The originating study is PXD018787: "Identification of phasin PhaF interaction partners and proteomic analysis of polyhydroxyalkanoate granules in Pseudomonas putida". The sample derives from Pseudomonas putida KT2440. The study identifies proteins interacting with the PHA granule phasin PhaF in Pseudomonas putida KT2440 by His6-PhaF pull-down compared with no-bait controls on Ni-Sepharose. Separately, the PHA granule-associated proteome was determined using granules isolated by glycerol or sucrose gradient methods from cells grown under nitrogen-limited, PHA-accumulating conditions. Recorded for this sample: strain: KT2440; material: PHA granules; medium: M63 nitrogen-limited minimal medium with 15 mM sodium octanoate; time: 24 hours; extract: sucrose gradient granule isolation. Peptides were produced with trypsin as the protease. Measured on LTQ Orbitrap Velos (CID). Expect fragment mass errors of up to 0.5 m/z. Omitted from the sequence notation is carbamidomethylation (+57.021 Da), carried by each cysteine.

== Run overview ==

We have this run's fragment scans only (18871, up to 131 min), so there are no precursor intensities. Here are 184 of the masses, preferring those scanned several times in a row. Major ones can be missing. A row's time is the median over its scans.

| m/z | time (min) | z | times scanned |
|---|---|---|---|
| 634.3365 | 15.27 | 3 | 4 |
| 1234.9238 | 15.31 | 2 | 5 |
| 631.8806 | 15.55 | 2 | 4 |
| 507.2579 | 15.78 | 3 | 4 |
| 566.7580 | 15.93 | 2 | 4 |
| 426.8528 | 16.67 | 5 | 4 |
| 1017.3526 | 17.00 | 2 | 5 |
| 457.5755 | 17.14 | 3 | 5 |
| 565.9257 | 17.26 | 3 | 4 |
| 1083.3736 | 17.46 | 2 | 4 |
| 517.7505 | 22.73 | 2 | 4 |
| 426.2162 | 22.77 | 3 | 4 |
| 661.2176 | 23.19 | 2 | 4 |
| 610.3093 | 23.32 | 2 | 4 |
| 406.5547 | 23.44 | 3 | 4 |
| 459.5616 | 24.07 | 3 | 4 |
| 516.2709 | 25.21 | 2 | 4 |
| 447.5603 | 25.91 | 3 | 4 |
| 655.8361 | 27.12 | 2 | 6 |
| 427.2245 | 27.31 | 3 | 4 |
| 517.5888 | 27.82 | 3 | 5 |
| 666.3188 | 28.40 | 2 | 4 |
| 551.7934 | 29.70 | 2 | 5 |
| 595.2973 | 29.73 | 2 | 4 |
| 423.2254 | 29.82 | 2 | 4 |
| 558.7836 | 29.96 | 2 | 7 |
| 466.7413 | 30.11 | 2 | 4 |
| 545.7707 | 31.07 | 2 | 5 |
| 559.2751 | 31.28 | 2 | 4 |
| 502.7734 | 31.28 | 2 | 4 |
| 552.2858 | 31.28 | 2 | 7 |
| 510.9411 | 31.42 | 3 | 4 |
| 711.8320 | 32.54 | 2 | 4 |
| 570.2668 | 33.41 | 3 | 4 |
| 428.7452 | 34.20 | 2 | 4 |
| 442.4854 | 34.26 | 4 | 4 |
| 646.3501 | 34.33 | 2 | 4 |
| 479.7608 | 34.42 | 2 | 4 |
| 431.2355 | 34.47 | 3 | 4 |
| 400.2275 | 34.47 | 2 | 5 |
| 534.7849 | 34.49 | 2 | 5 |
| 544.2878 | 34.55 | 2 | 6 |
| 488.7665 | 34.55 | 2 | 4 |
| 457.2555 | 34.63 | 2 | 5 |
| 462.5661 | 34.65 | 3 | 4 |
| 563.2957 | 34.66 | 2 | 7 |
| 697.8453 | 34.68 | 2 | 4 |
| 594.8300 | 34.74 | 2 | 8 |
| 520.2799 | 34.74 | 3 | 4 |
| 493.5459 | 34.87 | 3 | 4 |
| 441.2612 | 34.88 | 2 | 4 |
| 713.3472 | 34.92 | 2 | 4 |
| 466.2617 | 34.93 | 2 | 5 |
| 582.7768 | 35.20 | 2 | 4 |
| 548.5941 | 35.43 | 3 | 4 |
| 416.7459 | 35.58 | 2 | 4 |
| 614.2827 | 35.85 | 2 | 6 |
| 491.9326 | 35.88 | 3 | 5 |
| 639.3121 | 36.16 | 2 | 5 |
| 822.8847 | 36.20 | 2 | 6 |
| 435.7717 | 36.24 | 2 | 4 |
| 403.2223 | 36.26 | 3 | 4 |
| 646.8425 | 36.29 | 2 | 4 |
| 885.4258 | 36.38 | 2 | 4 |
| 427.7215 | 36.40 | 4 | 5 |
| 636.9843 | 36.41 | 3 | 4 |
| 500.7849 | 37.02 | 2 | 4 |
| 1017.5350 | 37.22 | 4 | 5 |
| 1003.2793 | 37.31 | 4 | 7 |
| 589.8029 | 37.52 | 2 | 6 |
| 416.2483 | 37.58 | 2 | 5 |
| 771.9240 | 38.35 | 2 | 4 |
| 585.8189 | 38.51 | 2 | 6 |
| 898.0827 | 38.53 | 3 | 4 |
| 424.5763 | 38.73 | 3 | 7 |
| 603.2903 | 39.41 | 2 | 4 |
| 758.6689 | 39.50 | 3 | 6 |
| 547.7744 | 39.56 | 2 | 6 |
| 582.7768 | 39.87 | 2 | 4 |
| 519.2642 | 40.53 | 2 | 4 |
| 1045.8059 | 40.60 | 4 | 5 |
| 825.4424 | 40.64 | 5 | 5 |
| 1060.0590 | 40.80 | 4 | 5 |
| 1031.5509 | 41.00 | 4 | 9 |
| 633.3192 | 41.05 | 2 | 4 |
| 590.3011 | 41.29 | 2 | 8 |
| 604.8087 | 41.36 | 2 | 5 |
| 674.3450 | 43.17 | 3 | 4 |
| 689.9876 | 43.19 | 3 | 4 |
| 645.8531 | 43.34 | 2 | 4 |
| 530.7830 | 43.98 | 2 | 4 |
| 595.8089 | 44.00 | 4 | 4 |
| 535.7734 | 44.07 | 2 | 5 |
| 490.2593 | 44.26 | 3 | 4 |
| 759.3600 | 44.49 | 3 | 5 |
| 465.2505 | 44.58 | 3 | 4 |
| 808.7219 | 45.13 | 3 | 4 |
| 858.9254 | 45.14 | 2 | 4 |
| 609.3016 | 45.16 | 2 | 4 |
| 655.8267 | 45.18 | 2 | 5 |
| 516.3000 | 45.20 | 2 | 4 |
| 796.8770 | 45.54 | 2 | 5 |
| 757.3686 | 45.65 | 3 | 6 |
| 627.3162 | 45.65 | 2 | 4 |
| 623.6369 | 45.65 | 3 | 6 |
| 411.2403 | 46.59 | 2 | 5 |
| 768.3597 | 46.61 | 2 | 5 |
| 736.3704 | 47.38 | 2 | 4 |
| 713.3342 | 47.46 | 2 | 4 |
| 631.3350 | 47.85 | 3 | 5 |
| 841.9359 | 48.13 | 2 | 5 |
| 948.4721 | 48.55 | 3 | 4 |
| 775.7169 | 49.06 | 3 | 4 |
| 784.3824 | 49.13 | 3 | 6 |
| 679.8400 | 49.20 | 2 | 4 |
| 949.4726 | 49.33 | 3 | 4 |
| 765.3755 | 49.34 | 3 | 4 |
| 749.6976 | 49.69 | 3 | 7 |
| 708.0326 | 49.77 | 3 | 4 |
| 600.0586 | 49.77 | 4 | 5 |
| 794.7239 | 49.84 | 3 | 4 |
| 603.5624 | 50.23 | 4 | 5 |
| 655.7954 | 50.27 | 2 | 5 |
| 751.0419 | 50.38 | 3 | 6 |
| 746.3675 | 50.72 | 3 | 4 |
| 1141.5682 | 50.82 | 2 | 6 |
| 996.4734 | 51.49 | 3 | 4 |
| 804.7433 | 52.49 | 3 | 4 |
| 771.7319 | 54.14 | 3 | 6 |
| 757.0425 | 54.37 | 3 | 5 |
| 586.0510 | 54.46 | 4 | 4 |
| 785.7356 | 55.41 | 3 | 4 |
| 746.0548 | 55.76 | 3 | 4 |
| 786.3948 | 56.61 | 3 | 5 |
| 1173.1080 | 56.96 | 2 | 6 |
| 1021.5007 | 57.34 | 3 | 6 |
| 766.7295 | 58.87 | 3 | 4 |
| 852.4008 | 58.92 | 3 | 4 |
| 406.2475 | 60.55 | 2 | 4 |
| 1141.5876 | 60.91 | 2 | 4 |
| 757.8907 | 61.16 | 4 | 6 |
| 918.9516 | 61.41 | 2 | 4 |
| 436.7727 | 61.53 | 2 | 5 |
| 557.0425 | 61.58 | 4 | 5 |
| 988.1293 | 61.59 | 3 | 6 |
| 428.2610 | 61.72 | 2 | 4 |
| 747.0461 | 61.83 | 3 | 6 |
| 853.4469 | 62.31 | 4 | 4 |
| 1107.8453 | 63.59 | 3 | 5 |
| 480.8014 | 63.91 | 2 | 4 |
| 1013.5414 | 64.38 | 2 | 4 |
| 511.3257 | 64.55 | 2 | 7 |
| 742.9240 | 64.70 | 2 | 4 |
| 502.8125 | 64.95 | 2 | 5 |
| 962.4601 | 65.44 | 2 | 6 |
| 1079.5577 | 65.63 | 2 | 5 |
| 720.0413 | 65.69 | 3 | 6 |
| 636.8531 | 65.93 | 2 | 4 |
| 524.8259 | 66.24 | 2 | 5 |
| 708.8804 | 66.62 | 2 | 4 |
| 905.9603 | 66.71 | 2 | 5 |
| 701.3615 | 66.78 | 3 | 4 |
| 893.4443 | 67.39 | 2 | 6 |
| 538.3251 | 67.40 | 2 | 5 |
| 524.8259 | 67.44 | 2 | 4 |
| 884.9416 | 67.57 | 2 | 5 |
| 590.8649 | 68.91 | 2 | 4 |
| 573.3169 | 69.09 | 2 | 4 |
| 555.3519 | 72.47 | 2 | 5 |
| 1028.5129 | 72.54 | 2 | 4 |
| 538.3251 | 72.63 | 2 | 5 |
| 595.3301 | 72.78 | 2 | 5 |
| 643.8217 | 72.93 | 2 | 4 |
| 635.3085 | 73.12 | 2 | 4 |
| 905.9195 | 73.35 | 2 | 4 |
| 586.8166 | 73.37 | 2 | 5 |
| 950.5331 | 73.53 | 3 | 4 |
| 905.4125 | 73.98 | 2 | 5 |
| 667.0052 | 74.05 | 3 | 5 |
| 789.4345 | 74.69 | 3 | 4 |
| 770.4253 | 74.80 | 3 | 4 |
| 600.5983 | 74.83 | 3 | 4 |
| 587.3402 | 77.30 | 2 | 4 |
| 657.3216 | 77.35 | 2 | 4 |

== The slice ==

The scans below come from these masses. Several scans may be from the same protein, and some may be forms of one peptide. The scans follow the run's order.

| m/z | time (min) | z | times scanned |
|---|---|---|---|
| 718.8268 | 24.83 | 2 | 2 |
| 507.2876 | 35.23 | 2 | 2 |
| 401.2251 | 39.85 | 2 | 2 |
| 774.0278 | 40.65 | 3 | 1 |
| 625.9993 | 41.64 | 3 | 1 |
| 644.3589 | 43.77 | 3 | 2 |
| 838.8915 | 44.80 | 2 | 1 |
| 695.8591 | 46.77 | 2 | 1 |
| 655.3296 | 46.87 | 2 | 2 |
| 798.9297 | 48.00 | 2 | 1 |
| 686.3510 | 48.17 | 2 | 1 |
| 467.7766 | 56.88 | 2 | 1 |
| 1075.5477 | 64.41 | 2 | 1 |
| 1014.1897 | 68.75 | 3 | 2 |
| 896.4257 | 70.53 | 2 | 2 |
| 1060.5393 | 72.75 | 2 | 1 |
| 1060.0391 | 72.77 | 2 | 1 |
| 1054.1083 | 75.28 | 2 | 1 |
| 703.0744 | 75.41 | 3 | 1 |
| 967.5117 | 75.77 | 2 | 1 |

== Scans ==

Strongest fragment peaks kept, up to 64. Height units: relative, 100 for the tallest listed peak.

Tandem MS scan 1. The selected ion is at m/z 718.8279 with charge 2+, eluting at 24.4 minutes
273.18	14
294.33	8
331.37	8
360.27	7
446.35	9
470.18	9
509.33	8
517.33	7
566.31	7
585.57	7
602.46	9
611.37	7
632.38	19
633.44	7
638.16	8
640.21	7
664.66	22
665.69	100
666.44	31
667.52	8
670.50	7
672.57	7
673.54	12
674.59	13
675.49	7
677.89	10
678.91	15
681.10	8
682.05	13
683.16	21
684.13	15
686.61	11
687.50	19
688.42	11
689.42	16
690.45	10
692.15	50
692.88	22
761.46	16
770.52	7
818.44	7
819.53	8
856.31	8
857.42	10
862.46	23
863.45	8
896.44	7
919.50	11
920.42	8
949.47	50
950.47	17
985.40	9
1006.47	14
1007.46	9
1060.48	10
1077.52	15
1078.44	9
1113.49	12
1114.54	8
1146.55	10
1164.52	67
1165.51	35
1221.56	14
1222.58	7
Explained peaks: -
Peptide: not identified

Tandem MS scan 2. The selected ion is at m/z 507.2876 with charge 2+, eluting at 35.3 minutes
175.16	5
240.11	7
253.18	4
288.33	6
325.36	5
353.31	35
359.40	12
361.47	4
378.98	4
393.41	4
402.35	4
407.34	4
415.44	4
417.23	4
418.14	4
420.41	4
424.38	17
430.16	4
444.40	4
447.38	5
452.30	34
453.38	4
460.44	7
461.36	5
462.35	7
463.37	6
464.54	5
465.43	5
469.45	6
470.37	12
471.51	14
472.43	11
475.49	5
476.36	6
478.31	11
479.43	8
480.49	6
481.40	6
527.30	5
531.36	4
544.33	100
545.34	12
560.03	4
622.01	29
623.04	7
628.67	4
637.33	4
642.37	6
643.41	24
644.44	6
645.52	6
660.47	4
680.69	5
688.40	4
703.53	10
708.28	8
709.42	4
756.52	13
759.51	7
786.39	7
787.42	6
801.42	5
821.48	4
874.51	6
Explained peaks:
mz,ion
175.16,y1 +R
288.33,y2 +L
359.40,y3 +A
544.33,y5 +GQ
643.41,y6 +V
756.52,y7 +L
470.37,b4
240.11,b2-18
353.31,b3-18
452.30,b4-18
637.33,b6-18
708.28,b7-18
821.48,b8-18
545.34,y5 isotope
644.44,y6 isotope
Peptide: EQLVGQALR
Reliability: 98%

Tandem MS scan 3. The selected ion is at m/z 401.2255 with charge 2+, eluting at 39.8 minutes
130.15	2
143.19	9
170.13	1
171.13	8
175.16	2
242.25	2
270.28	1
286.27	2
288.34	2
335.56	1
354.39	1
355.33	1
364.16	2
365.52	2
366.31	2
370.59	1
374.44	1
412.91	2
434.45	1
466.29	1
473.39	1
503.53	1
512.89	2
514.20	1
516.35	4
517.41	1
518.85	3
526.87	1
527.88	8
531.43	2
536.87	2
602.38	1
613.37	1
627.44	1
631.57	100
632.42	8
Explained peaks:
mz,ion
288.34,y2 +LR
516.35,y4 +DL
631.57,y5 +D
171.13,b2 +AV
286.27,b3 +D
143.19,a2
517.41,y4 isotope
632.42,y5 isotope
Peptide: AVDDLLR
Reliability: 98%

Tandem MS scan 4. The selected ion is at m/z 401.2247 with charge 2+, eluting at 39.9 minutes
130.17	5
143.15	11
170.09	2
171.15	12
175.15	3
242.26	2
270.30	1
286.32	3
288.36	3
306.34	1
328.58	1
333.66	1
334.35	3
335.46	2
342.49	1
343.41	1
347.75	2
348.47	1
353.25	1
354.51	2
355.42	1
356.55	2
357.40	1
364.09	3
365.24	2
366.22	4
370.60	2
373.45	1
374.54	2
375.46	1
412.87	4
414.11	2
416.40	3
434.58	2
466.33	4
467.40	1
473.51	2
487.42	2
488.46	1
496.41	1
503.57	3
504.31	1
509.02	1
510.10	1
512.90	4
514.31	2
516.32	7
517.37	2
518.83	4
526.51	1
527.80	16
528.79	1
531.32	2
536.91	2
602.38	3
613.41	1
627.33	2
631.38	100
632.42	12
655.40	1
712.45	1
Same precursor as scan 3 and at about the same time. Shared peaks include that scan's b2, b3, y2, y4 and y5.
Explained peaks:
mz,ion
175.15,y1 +R
288.36,y2 +L
516.32,y4 +DL
631.38,y5 +D
171.15,b2 +AV
286.32,b3 +D
143.15,a2
517.37,y4 isotope
632.42,y5 isotope
Peptide: AVDDLLR
Reliability: 95%

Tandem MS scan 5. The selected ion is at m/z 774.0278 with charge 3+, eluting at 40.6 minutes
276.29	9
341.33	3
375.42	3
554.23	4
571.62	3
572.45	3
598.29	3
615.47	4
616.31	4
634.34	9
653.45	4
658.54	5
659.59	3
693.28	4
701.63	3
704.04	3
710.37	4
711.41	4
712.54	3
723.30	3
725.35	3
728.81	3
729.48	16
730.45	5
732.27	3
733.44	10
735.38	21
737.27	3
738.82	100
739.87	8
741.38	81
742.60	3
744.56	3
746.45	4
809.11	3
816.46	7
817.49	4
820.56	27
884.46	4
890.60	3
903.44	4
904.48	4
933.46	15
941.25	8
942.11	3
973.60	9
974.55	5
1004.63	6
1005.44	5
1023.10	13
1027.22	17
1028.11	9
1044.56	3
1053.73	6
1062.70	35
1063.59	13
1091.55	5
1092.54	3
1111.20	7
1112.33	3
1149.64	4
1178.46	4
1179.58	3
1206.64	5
Explained peaks:
mz,ion
276.29,y2 +TR
554.23,y4 +YD
653.45,y5 +V
816.46,y6 +Y
903.44,y7 +S
1004.63,y8 +T
1091.55,y9 +S
658.54,y11^2 +HS
809.11,y14^2 +TIS
941.25,y16^2 +TY
1027.22,y18^2 +GD
1062.70,y19^2 +A
1111.20,y20^2 +P
741.38,y20^3
615.47,b12^2
1023.10,b19^2
817.49,y6 isotope
1092.54,y9 isotope
Peptide: VPAGDTYTISHSSTSYVYDTR
Reliability: 99%

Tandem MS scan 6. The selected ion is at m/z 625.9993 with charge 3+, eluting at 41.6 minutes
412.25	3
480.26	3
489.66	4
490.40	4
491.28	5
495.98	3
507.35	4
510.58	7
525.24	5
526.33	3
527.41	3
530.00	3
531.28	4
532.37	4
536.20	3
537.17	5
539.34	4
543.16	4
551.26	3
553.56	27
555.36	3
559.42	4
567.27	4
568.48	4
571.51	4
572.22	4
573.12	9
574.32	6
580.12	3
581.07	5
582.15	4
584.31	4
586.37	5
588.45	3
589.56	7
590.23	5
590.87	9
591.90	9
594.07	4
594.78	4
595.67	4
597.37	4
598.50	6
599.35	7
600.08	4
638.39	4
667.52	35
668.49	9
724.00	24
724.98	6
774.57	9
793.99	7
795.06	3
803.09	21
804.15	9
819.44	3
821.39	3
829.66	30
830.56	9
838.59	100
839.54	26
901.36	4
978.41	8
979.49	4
Explained peaks:
mz,ion
491.28,y4
978.41,y9
667.52,y12^2 +LNK
724.00,y13^2 +L
774.57,y14^2 +T
803.09,y15^2 +G
838.59,y16^2 +A
829.66,y16-18^2
553.56,y10^2 or y16-18^3
979.49,y9 isotope
Peptide: TVAGTLLNKPGGYISNDR
Reliability: 99%

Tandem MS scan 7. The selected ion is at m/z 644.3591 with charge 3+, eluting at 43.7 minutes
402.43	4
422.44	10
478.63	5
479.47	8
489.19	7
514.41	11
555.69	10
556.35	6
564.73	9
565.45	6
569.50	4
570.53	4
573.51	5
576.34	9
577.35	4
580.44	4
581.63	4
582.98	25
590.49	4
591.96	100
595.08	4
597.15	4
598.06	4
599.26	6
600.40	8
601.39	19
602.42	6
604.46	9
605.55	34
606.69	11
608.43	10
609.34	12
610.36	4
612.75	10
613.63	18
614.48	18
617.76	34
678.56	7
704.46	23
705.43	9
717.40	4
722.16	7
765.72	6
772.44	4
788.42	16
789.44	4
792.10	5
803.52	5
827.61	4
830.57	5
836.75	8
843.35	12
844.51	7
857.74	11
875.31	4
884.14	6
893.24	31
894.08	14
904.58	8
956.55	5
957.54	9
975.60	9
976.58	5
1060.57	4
Explained peaks:
mz,ion
576.34,y6
704.46,y7 +Q
803.52,y8 +V
904.58,y9 +T
975.60,y10 +A
580.44,y12^2 +AI
601.39,b5
772.44,b7 +GN
843.35,b8 +A
422.44,b8^2
956.55,b9 +I
514.41,b10^2 +A
564.73,b11^2 +T
678.56,b13^2 +VQ
836.75,b17^2
893.24,b18^2 +I
957.54,y10-18
605.55,b12-18^2
577.35,y6 isotope
602.42,b5 isotope
705.43,y7 isotope
844.51,b8 isotope
976.58,y10 isotope
Peptide: RPIYAGNAIATVQSSAAIK
Reliability: 99%

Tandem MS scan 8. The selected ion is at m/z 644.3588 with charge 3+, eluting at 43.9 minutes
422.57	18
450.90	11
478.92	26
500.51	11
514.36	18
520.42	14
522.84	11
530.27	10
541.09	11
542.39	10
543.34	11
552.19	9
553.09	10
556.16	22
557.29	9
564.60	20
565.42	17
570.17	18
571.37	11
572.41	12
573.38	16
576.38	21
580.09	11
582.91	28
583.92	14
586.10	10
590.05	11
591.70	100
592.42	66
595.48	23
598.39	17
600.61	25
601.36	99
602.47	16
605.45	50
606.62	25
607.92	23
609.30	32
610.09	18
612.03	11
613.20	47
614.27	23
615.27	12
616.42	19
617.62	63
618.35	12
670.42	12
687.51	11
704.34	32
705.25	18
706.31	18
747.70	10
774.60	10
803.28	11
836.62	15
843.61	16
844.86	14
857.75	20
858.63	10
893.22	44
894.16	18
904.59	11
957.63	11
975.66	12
The same precursor as scan 7 and at about the same time. The peaks in common include scan 7's b10^2, b17^2, b18^2, y6, y7, y8, y9 and y10.
Explained peaks:
mz,ion
576.38,y6
704.34,y7 +Q
803.28,y8 +V
904.59,y9 +T
975.66,y10 +A
530.27,b4
601.36,b5 +A
478.92,b9^2
514.36,b10^2 +A
836.62,b17^2
893.22,b18^2 +I
605.45,b12-18^2
602.47,b5 isotope
705.25,y7 isotope
Peptide: RPIYAGNAIATVQSSAAIK
Reliability: 99%

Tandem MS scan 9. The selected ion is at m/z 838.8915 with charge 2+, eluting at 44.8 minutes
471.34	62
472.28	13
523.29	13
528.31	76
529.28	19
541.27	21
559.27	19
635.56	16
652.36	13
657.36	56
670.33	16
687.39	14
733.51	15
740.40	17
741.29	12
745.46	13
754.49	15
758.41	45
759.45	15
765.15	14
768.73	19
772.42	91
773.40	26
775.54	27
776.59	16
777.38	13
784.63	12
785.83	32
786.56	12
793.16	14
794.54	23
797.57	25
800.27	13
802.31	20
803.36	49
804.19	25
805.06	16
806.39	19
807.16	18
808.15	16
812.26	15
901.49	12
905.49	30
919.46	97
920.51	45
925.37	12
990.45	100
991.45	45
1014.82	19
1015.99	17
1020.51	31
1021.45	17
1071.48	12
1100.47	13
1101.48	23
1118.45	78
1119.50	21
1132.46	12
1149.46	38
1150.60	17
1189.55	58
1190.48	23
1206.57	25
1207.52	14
Explained peaks:
mz,ion
471.34,y4
528.31,y5 +G
657.36,y6 +E
772.42,y7 +D
919.46,y8 +F
990.45,y9 +A
1118.45,y10 +Q
1189.55,y11 +A
559.27,b6
687.39,b7 +Q
758.41,b8 +A
905.49,b9 +F
1020.51,b10 +D
1149.46,b11 +E
1206.57,b12 +G
901.49,y8-18
1101.48,y10-17
541.27,b6-18
670.33,b7-17
740.40,b8-18
472.28,y4 isotope
529.28,y5 isotope
759.45,b8 isotope
773.40,y7 isotope
920.51,y8 isotope
991.45,y9 isotope
1021.45,b10 isotope
1119.50,y10 isotope
1150.60,b11 isotope
1190.48,y11 isotope
1207.52,b12 isotope
Peptide: SSAELAQAFDEGPAQR
Reliability: 99%

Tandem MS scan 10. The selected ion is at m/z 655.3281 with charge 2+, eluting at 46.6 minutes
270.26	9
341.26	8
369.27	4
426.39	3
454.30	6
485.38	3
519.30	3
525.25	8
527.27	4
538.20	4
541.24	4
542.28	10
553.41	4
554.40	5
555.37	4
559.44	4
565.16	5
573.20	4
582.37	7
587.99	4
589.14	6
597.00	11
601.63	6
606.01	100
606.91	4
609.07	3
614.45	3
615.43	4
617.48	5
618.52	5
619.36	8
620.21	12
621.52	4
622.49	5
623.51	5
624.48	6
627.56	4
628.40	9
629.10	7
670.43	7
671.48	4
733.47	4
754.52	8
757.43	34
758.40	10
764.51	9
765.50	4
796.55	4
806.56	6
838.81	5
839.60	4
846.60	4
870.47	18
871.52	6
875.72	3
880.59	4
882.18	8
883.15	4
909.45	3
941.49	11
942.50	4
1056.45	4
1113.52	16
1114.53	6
Explained peaks:
mz,ion
485.38,y3 +YFR
542.28,y4 +G
670.43,y5 +Q
757.43,y6 +S
870.47,y7 +L
941.49,y8 +A
1056.45,y9 +D
1113.52,y10 +G
606.01,y11^2 +P
369.27,b4
553.41,b6 +AL
597.00,y11-18^2
341.26,a4
758.40,y6 isotope
871.52,y7 isotope
942.50,y8 isotope
1114.53,y10 isotope
Peptide: VPGDALSQGYFR
Reliability: 99%

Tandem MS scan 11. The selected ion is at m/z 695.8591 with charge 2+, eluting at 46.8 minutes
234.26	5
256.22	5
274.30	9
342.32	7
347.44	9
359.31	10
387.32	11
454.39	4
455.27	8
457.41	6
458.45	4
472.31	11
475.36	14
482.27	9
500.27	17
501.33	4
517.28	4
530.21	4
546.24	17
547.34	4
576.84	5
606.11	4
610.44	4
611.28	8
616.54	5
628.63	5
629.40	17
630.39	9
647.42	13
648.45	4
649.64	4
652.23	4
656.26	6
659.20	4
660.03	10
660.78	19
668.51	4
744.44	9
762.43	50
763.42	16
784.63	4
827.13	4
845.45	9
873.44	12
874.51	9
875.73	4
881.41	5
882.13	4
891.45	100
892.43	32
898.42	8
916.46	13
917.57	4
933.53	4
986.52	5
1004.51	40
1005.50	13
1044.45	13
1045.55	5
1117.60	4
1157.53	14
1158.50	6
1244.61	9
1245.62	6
Explained peaks:
mz,ion
234.26,y2 +SK
347.44,y3 +L
475.36,y4 +Q
546.24,y5 +A
647.42,y6 +T
762.43,y7 +D
891.45,y8 +E
1004.51,y9 +L
1117.60,y10 +L
274.30,b3 +ASD
387.32,b4 +L
500.27,b5 +L
845.45,b8 +EDT
916.46,b9 +A
1044.45,b10 +Q
1157.53,b11 +L
1244.61,b12 +S
873.44,y8-18
986.52,y9-18
256.22,b3-18
482.27,b5-18
611.28,b6-18
898.42,b9-18
359.31,a4
472.31,a5
629.40,b6 or y6-18
744.44,b7 or y7-18
501.33,b5 isotope
547.34,y5 isotope
648.45,y6 isotope
763.42,y7 isotope
892.43,y8 isotope
917.57,b9 isotope
1005.50,y9 isotope
1045.55,b10 isotope
1158.50,b11 isotope
1245.62,b12 isotope
Peptide: ASDLLEDTAQLSK
Reliability: 90%

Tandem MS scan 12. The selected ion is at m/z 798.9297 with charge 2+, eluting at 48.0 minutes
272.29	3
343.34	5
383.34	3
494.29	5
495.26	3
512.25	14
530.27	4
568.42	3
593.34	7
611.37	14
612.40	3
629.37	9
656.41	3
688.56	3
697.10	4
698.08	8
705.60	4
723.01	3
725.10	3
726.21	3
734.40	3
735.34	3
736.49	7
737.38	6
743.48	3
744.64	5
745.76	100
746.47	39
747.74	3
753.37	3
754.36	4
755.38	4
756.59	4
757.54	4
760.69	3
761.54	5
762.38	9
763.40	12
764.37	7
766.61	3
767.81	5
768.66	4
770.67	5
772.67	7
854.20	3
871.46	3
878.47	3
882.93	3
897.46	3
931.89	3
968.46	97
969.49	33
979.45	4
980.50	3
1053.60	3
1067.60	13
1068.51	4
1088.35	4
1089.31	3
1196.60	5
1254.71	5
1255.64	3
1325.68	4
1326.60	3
Explained peaks:
mz,ion
272.29,y2 +PR
343.34,y3 +A
656.41,y6 +ELA
743.48,y7 +S
871.46,y9 +AG
968.46,y10 +P
1067.60,y11 +V
1196.60,y12 +E
530.27,b5
629.37,b6 +V
1254.71,b13
1325.68,b14 +A
746.47,y15-18^2
383.34,b4-18
512.25,b5-18
611.37,b6-18
612.40,b6-18 isotope
969.49,y10 isotope
1068.51,y11 isotope
1255.64,b13 isotope
1326.60,b14 isotope
Peptide: SVTLEVPAGSELAAPR
Reliability: 99%

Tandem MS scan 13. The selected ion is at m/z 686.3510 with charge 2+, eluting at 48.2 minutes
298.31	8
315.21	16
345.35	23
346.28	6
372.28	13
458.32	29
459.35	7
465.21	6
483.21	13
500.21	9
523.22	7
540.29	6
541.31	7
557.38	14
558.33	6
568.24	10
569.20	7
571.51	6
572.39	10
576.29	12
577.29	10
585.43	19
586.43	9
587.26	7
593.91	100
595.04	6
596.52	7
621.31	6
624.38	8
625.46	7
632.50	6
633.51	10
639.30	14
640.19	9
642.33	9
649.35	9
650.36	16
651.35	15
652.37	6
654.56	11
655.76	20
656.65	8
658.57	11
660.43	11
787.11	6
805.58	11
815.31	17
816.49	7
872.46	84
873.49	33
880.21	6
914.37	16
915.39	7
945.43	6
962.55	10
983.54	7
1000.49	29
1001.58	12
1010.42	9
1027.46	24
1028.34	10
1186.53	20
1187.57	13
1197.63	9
Explained peaks:
mz,ion
345.35,y3 +GLR
458.32,y4 +I
557.38,y5 +V
872.46,y8 +GEE
1000.49,y9 +Q
1186.53,y10 +W
593.91,y10^2
372.28,b3 +GQW
500.21,b4 +Q
815.31,b7 +GEE
914.37,b8 +V
1027.46,b9 +I
1197.63,b11 +GL
983.54,y9-17
483.21,b4-17
1010.42,b9-17
459.35,y4 isotope
558.33,y5 isotope
816.49,b7 isotope
873.49,y8 isotope
915.39,b8 isotope
1001.58,y9 isotope
1028.34,b9 isotope
1187.57,y10 isotope
Peptide: GQWQGEEVIGLR
Reliability: 99%

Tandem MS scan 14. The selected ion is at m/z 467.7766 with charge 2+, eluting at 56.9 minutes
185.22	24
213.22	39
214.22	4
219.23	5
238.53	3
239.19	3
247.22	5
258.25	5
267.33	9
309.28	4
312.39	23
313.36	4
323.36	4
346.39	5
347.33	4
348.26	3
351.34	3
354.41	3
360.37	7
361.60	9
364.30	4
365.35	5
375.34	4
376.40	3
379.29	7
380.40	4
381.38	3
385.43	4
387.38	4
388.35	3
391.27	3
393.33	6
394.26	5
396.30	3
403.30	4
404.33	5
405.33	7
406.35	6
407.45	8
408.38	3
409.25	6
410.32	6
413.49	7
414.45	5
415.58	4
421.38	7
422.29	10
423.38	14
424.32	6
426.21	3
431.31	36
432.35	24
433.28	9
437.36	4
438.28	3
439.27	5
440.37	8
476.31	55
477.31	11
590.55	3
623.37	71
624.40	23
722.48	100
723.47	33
Explained peaks:
mz,ion
379.29,y3 +FGR
476.31,y4 +P
623.37,y5 +F
722.48,y6 +V
213.22,b2 +VL
185.22,a2
312.39,b3 or y5^2
477.31,y4 isotope
624.40,y5 isotope
723.47,y6 isotope
Peptide: VLVFPFGR
Reliability: 90%

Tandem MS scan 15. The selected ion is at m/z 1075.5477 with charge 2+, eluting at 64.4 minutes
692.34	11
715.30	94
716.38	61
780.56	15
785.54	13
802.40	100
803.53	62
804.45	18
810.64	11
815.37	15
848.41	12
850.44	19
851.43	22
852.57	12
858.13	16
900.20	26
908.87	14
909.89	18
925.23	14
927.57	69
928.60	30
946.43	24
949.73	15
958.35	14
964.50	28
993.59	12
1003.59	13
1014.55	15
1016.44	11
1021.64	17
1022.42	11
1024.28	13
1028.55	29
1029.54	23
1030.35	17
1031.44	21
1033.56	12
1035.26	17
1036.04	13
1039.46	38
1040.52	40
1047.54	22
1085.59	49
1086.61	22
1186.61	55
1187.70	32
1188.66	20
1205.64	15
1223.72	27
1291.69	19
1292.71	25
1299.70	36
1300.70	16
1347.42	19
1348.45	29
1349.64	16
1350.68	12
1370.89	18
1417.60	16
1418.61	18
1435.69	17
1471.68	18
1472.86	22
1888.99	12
Explained peaks:
mz,ion
927.57,y9
1028.55,y10 +T
1085.59,y11 +G
1186.61,y12 +T
1299.70,y13 +L
1370.89,y14 +A
1471.68,y15 +T
1040.52,y20^2
851.43,b8
964.50,b9 +L
1223.72,b12 +TGT
946.43,b9-18
1047.54,b10-18
1205.64,b12-18
1292.71,a13
852.57,b8 isotope
928.60,y9 isotope
1029.54,y10 isotope
1086.61,y11 isotope
1187.70,y12 isotope
1300.70,y13 isotope
Peptide: AFDPTFTALTGTPEEIAAVAK
Reliability: 90%

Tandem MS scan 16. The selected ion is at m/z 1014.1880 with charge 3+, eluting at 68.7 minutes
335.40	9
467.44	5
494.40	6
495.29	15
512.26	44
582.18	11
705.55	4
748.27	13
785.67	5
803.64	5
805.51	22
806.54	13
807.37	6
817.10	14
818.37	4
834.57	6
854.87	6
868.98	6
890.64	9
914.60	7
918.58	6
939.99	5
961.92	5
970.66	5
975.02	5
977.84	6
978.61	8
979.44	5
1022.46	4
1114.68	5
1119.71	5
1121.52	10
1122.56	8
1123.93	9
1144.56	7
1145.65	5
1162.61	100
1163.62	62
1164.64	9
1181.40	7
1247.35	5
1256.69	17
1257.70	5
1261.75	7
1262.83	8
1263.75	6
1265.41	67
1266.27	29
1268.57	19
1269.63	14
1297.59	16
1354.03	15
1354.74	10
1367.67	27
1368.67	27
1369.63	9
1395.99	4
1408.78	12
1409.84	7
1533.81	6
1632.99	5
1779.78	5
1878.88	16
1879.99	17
Explained peaks:
mz,ion
748.27,y7
805.51,y8 +G
918.58,y9 +L
1162.61,y11 +PF
582.18,y11^2
1408.78,y13 +FV
818.37,y16^2 +AGV
961.92,y19^2 +AES
1123.93,y22^2 +PEP
1265.41,y25^2 +PAD
512.26,b6
1533.81,b17
817.10,b18^2 +V
1779.78,b19 +F
890.64,b19^2
1878.88,b20 +V
939.99,b20^2
1297.59,b27^2
1354.03,b28^2 +L
1144.56,y11-18
1114.68,y22-18^2
495.29,b6-17
806.54,y8 isotope
1163.62,y11 isotope
1409.84,y13 isotope
1879.99,b20 isotope
Peptide: GGQVGIPADPEPAESAGVFVPFLGTQALTSK
Reliability: 90%

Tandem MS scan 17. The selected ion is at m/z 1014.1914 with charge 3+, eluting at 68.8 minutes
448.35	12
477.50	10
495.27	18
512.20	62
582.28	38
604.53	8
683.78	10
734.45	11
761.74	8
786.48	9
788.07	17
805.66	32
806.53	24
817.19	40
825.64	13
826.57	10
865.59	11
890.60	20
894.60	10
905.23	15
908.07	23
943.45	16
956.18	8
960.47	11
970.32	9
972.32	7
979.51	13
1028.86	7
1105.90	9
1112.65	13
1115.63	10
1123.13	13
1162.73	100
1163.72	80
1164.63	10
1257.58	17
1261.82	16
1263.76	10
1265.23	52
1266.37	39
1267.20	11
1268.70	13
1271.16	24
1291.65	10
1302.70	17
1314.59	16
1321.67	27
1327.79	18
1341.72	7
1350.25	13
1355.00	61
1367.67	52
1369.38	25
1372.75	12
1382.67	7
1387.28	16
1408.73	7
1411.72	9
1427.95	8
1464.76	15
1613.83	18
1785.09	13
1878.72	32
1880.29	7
The same precursor as scan 16 and at about the same time. Shared peaks include scan 16's b18^2, b19^2, b20, y8, y11, y11^2, y13 and y25^2.
Explained peaks:
mz,ion
448.35,y4
805.66,y8
1162.73,y11 +PFL
582.28,y11^2
1408.73,y13 +FV
1265.23,y25^2
1321.67,y26^2 +I
1350.25,y27^2 +G
512.20,b6
817.19,b18^2
890.60,b19^2 +F
1878.72,b20 +V
495.27,b6-17
979.51,b21-18^2
1261.82,y12 or b26^2
1163.72,y11 isotope
Peptide: GGQVGIPADPEPAESAGVFVPFLGTQALTSK
Reliability: 90%

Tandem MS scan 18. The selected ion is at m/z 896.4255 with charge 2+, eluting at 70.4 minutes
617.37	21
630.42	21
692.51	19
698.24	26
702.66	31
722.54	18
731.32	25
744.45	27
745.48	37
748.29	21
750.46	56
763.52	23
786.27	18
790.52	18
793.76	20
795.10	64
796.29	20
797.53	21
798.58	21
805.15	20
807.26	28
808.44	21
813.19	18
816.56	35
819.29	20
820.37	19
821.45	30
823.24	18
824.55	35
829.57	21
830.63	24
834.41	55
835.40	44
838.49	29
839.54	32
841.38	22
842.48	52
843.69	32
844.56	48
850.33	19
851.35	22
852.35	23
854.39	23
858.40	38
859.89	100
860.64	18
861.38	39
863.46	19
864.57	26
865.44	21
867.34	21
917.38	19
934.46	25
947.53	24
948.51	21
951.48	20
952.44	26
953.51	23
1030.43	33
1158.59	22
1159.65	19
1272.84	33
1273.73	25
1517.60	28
Explained peaks: -
Peptide: not identified

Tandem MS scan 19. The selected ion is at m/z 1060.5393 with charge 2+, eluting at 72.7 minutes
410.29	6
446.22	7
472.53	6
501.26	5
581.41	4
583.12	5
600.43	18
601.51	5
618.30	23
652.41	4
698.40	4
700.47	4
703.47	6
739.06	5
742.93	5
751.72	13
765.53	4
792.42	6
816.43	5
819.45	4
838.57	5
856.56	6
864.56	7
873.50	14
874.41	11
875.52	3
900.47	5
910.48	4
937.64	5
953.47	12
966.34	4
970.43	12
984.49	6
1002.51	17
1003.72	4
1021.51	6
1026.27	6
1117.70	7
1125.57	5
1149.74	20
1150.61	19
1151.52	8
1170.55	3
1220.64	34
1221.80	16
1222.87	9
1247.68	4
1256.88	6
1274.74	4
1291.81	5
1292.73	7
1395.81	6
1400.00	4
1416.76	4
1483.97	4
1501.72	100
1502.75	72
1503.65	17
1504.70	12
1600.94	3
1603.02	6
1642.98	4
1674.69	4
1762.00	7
Explained peaks:
mz,ion
446.22,y4
703.47,y6 +QE
816.43,y7 +I
873.50,y8 +G
1002.51,y9 +E
1149.74,y10 +F
1220.64,y11 +A
1291.81,y12 +A
1501.72,y14 +PL
751.72,y14^2
1600.94,y15 +V
618.30,b5
970.43,b9
1117.70,b10 +F
1416.76,b13 +EGI
856.56,y8-17
984.49,y9-18
1274.74,y12-17
501.26,b4-18
600.43,b5-18
698.40,b6-17
953.47,b9-17
601.51,b5-18 isotope
1221.80,y11 isotope
1502.75,y14 isotope
Peptide: EQFNVPLAAFEGIQESLAR with an M+1 precursor
Reliability: 99%

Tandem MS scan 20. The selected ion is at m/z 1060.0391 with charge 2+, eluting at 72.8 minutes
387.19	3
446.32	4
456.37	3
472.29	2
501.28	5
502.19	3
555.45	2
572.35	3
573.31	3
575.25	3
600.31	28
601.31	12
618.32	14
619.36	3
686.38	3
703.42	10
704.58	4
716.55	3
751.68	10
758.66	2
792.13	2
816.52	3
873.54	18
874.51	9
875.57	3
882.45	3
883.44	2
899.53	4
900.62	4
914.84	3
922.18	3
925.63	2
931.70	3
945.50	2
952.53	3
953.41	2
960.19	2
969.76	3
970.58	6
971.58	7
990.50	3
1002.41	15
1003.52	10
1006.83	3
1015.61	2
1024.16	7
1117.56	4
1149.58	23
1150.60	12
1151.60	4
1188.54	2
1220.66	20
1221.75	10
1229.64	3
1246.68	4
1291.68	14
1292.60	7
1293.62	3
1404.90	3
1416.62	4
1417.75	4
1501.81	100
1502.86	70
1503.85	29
Explained peaks:
mz,ion
446.32,y4
703.42,y6 +QE
816.52,y7 +I
873.54,y8 +G
1002.41,y9 +E
1149.58,y10 +F
1220.66,y11 +A
1291.68,y12 +A
1404.90,y13 +L
1501.81,y14 +P
751.68,y14^2
931.70,y17^2 +FNV
618.32,b5
899.53,b8 +PLA
970.58,b9 +A
1117.56,b10 +F
1246.68,b11 +E
1416.62,b13 +GI
686.38,y6-17
387.19,b3-18
501.28,b4-18
600.31,b5-18
882.45,b8-17
952.53,b9-18
1229.64,b11-17
619.36,b5 isotope
704.58,y6 isotope
874.51,y8 isotope
883.44,b8-17 isotope
1003.52,y9 isotope
1150.60,y10 isotope
1221.75,y11 isotope
1292.60,y12 isotope
1417.75,b13 isotope
1502.86,y14 isotope
Peptide: EQFNVPLAAFEGIQESLAR
Reliability: 99%

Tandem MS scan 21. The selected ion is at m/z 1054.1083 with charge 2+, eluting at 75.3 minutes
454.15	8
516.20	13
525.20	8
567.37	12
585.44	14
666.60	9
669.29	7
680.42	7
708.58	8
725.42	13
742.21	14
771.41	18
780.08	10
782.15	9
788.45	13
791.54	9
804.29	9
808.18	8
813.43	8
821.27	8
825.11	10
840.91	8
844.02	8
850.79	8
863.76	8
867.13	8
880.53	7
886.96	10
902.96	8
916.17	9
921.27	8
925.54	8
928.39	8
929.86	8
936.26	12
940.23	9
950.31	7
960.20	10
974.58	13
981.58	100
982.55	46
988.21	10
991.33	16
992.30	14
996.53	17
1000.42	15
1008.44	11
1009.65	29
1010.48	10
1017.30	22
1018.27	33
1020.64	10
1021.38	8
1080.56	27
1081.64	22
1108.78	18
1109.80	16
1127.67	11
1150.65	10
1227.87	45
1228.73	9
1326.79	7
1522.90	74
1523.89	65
Explained peaks:
mz,ion
771.41,y7
981.58,y9 +PI
1080.56,y10 +V
1227.87,y11 +F
1326.79,y12 +V
1522.90,y14 +PV
940.23,y18^2
996.53,y19^2 +L
585.44,b6
880.53,b9 +PVV
454.15,b5-18
567.37,b6-18
1009.65,b10-18
1108.78,b11-18
982.55,y9 isotope
1010.48,b10-18 isotope
1081.64,y10 isotope
1109.80,b11-18 isotope
1228.73,y11 isotope
1523.89,y14 isotope
Peptide: DLAATLPVVFVPIPAEVVTR
Reliability: 90%

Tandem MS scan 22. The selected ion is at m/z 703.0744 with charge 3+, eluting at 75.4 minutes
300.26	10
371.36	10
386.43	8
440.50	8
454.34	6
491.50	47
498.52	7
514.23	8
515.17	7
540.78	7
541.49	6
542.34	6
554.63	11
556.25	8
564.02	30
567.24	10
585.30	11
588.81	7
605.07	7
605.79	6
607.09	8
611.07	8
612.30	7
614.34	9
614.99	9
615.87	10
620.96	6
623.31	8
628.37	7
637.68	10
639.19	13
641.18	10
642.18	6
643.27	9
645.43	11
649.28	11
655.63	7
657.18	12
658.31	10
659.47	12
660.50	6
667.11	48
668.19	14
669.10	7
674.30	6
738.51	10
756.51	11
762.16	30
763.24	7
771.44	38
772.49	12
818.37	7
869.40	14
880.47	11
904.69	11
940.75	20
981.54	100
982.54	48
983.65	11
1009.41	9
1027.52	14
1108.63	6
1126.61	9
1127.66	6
The same neutral mass as scan 21, in a different charge state and at about the same time. Recurring here: that scan's b6, b9, y7 and y9.
Explained peaks:
mz,ion
674.30,y6
771.44,y7 +P
386.43,y7^2
981.54,y9 +PI
491.50,y9^2
540.78,y10^2 +V
614.34,y11^2 +F
762.16,y14^2 +PVV
818.37,y15^2 +L
869.40,y16^2 +T
904.69,y17^2 +A
300.26,b3 +DLA
585.30,b6 +ATL
880.47,b9 +PVV
1027.52,b10 +F
514.23,b10^2
1126.61,b11 +V
564.02,b11^2
567.24,b6-18
1108.63,b11-18
772.49,y7 isotope
982.54,y9 isotope
1127.66,b11 isotope
Peptide: DLAATLPVVFVPIPAEVVTR
Reliability: 90%

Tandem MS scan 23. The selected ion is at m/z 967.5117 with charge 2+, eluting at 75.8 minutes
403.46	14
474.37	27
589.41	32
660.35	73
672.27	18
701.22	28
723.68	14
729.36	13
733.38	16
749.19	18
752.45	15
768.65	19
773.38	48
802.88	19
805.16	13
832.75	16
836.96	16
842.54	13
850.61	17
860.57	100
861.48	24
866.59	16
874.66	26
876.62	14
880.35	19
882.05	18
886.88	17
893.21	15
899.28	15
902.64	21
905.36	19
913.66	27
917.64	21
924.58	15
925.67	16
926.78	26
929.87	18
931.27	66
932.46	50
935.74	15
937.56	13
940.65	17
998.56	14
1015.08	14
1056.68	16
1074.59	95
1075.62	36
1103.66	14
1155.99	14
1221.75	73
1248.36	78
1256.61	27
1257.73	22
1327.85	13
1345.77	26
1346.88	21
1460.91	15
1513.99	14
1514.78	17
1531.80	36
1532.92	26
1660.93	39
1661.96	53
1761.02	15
Explained peaks:
mz,ion
403.46,y3 +EVR
474.37,y4 +A
589.41,y5 +D
660.35,y6 +A
773.38,y7 +I
1074.59,y10 +ITS
1221.75,y11 +F
874.66,y16^2
1345.77,b13
1460.91,b14 +D
1531.80,b15 +A
1660.93,b16 +E
1256.61,b12-18
1327.85,b13-18
1513.99,b15-18
1514.78,b15-17
842.54,b8-18 or y8-18
860.57,y8 or b8
1056.68,b10-18 or y10-18
1075.62,y10 isotope
1346.88,b13 isotope
1532.92,b15 isotope
Peptide: DALLTAQFITSIADAEVR
Reliability: 99%

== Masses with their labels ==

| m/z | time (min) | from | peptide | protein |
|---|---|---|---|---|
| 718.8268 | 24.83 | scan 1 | no label | - |
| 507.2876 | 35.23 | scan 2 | EQLVGQALR | Lipid A biosynthesis lauroyl acyltransferase (Q88RR6) |
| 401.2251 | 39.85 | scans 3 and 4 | AVDDLLR | Lipid A biosynthesis lauroyl acyltransferase (Q88RR6) |
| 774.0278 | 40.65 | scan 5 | VPAGDTYTISHSSTSYVYDTR | Cytochrome oxidase biogenesis protein (Q88KB1) |
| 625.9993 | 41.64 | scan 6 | TVAGTLLNKPGGYISNDR | DUF2333 family protein (Q88QD0) |
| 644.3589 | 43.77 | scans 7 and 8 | RPIYAGNAIATVQSSAAIK | etfA |
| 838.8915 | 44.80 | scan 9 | SSAELAQAFDEGPAQR | histidine kinase (Q88HD9) |
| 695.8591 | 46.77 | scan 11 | ASDLLEDTAQLSK | fadE |
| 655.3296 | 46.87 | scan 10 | VPGDALSQGYFR | fadE |
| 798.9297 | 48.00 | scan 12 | SVTLEVPAGSELAAPR | histidine kinase (Q88HD9) |
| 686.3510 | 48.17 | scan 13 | GQWQGEEVIGLR | fadE |
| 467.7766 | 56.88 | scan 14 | VLVFPFGR | fadE |
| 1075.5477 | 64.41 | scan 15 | AFDPTFTALTGTPEEIAAVAK | Cytochrome oxidase biogenesis protein (Q88KB1) |
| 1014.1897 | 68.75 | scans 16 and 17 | GGQVGIPADPEPAESAGVFVPFLGTQALTSK | Lipid A biosynthesis lauroyl acyltransferase (Q88RR6) |
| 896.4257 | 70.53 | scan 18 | no label | - |
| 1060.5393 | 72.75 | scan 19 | EQFNVPLAAFEGIQESLAR with an M+1 precursor | fadE |
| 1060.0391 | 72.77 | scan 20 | EQFNVPLAAFEGIQESLAR | fadE |
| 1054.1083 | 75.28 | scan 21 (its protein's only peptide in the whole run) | DLAATLPVVFVPIPAEVVTR | C4-dicarboxylate ABC transporter (Q88FX3) (rests on one peptide) |
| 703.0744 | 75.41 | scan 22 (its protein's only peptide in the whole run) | DLAATLPVVFVPIPAEVVTR | C4-dicarboxylate ABC transporter (Q88FX3) (rests on one peptide) |
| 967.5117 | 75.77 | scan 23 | DALLTAQFITSIADAEVR | histidine kinase (Q88HD9) |

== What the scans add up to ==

- Scans 2, 3, 4, 16 and 17: 3 peptides of Lipid A biosynthesis lauroyl acyltransferase (PP_0063, Q88RR6). These scans cover residues 63-71, 148-154 and 182-212 of its 295 residues.
- Scans 5 and 15: 2 peptides of Cytochrome oxidase biogenesis protein (PP_2379, Q88KB1). These scans cover residues 126-146 and 155-175 of its 202 residues.
- Scans 9, 12 and 23: 3 peptides of histidine kinase (PP_3421, Q88HD9). These scans cover residues 7-22, 62-79 and 293-308 of its 483 residues.
- Scans 10, 11, 13, 14, 19 and 20: 5 peptides of Acyl-coenzyme A dehydrogenase (fadE, Q88LN6). These scans cover residues 264-275, 404-422, 573-584, 681-688 and 737-749 of its 815 residues.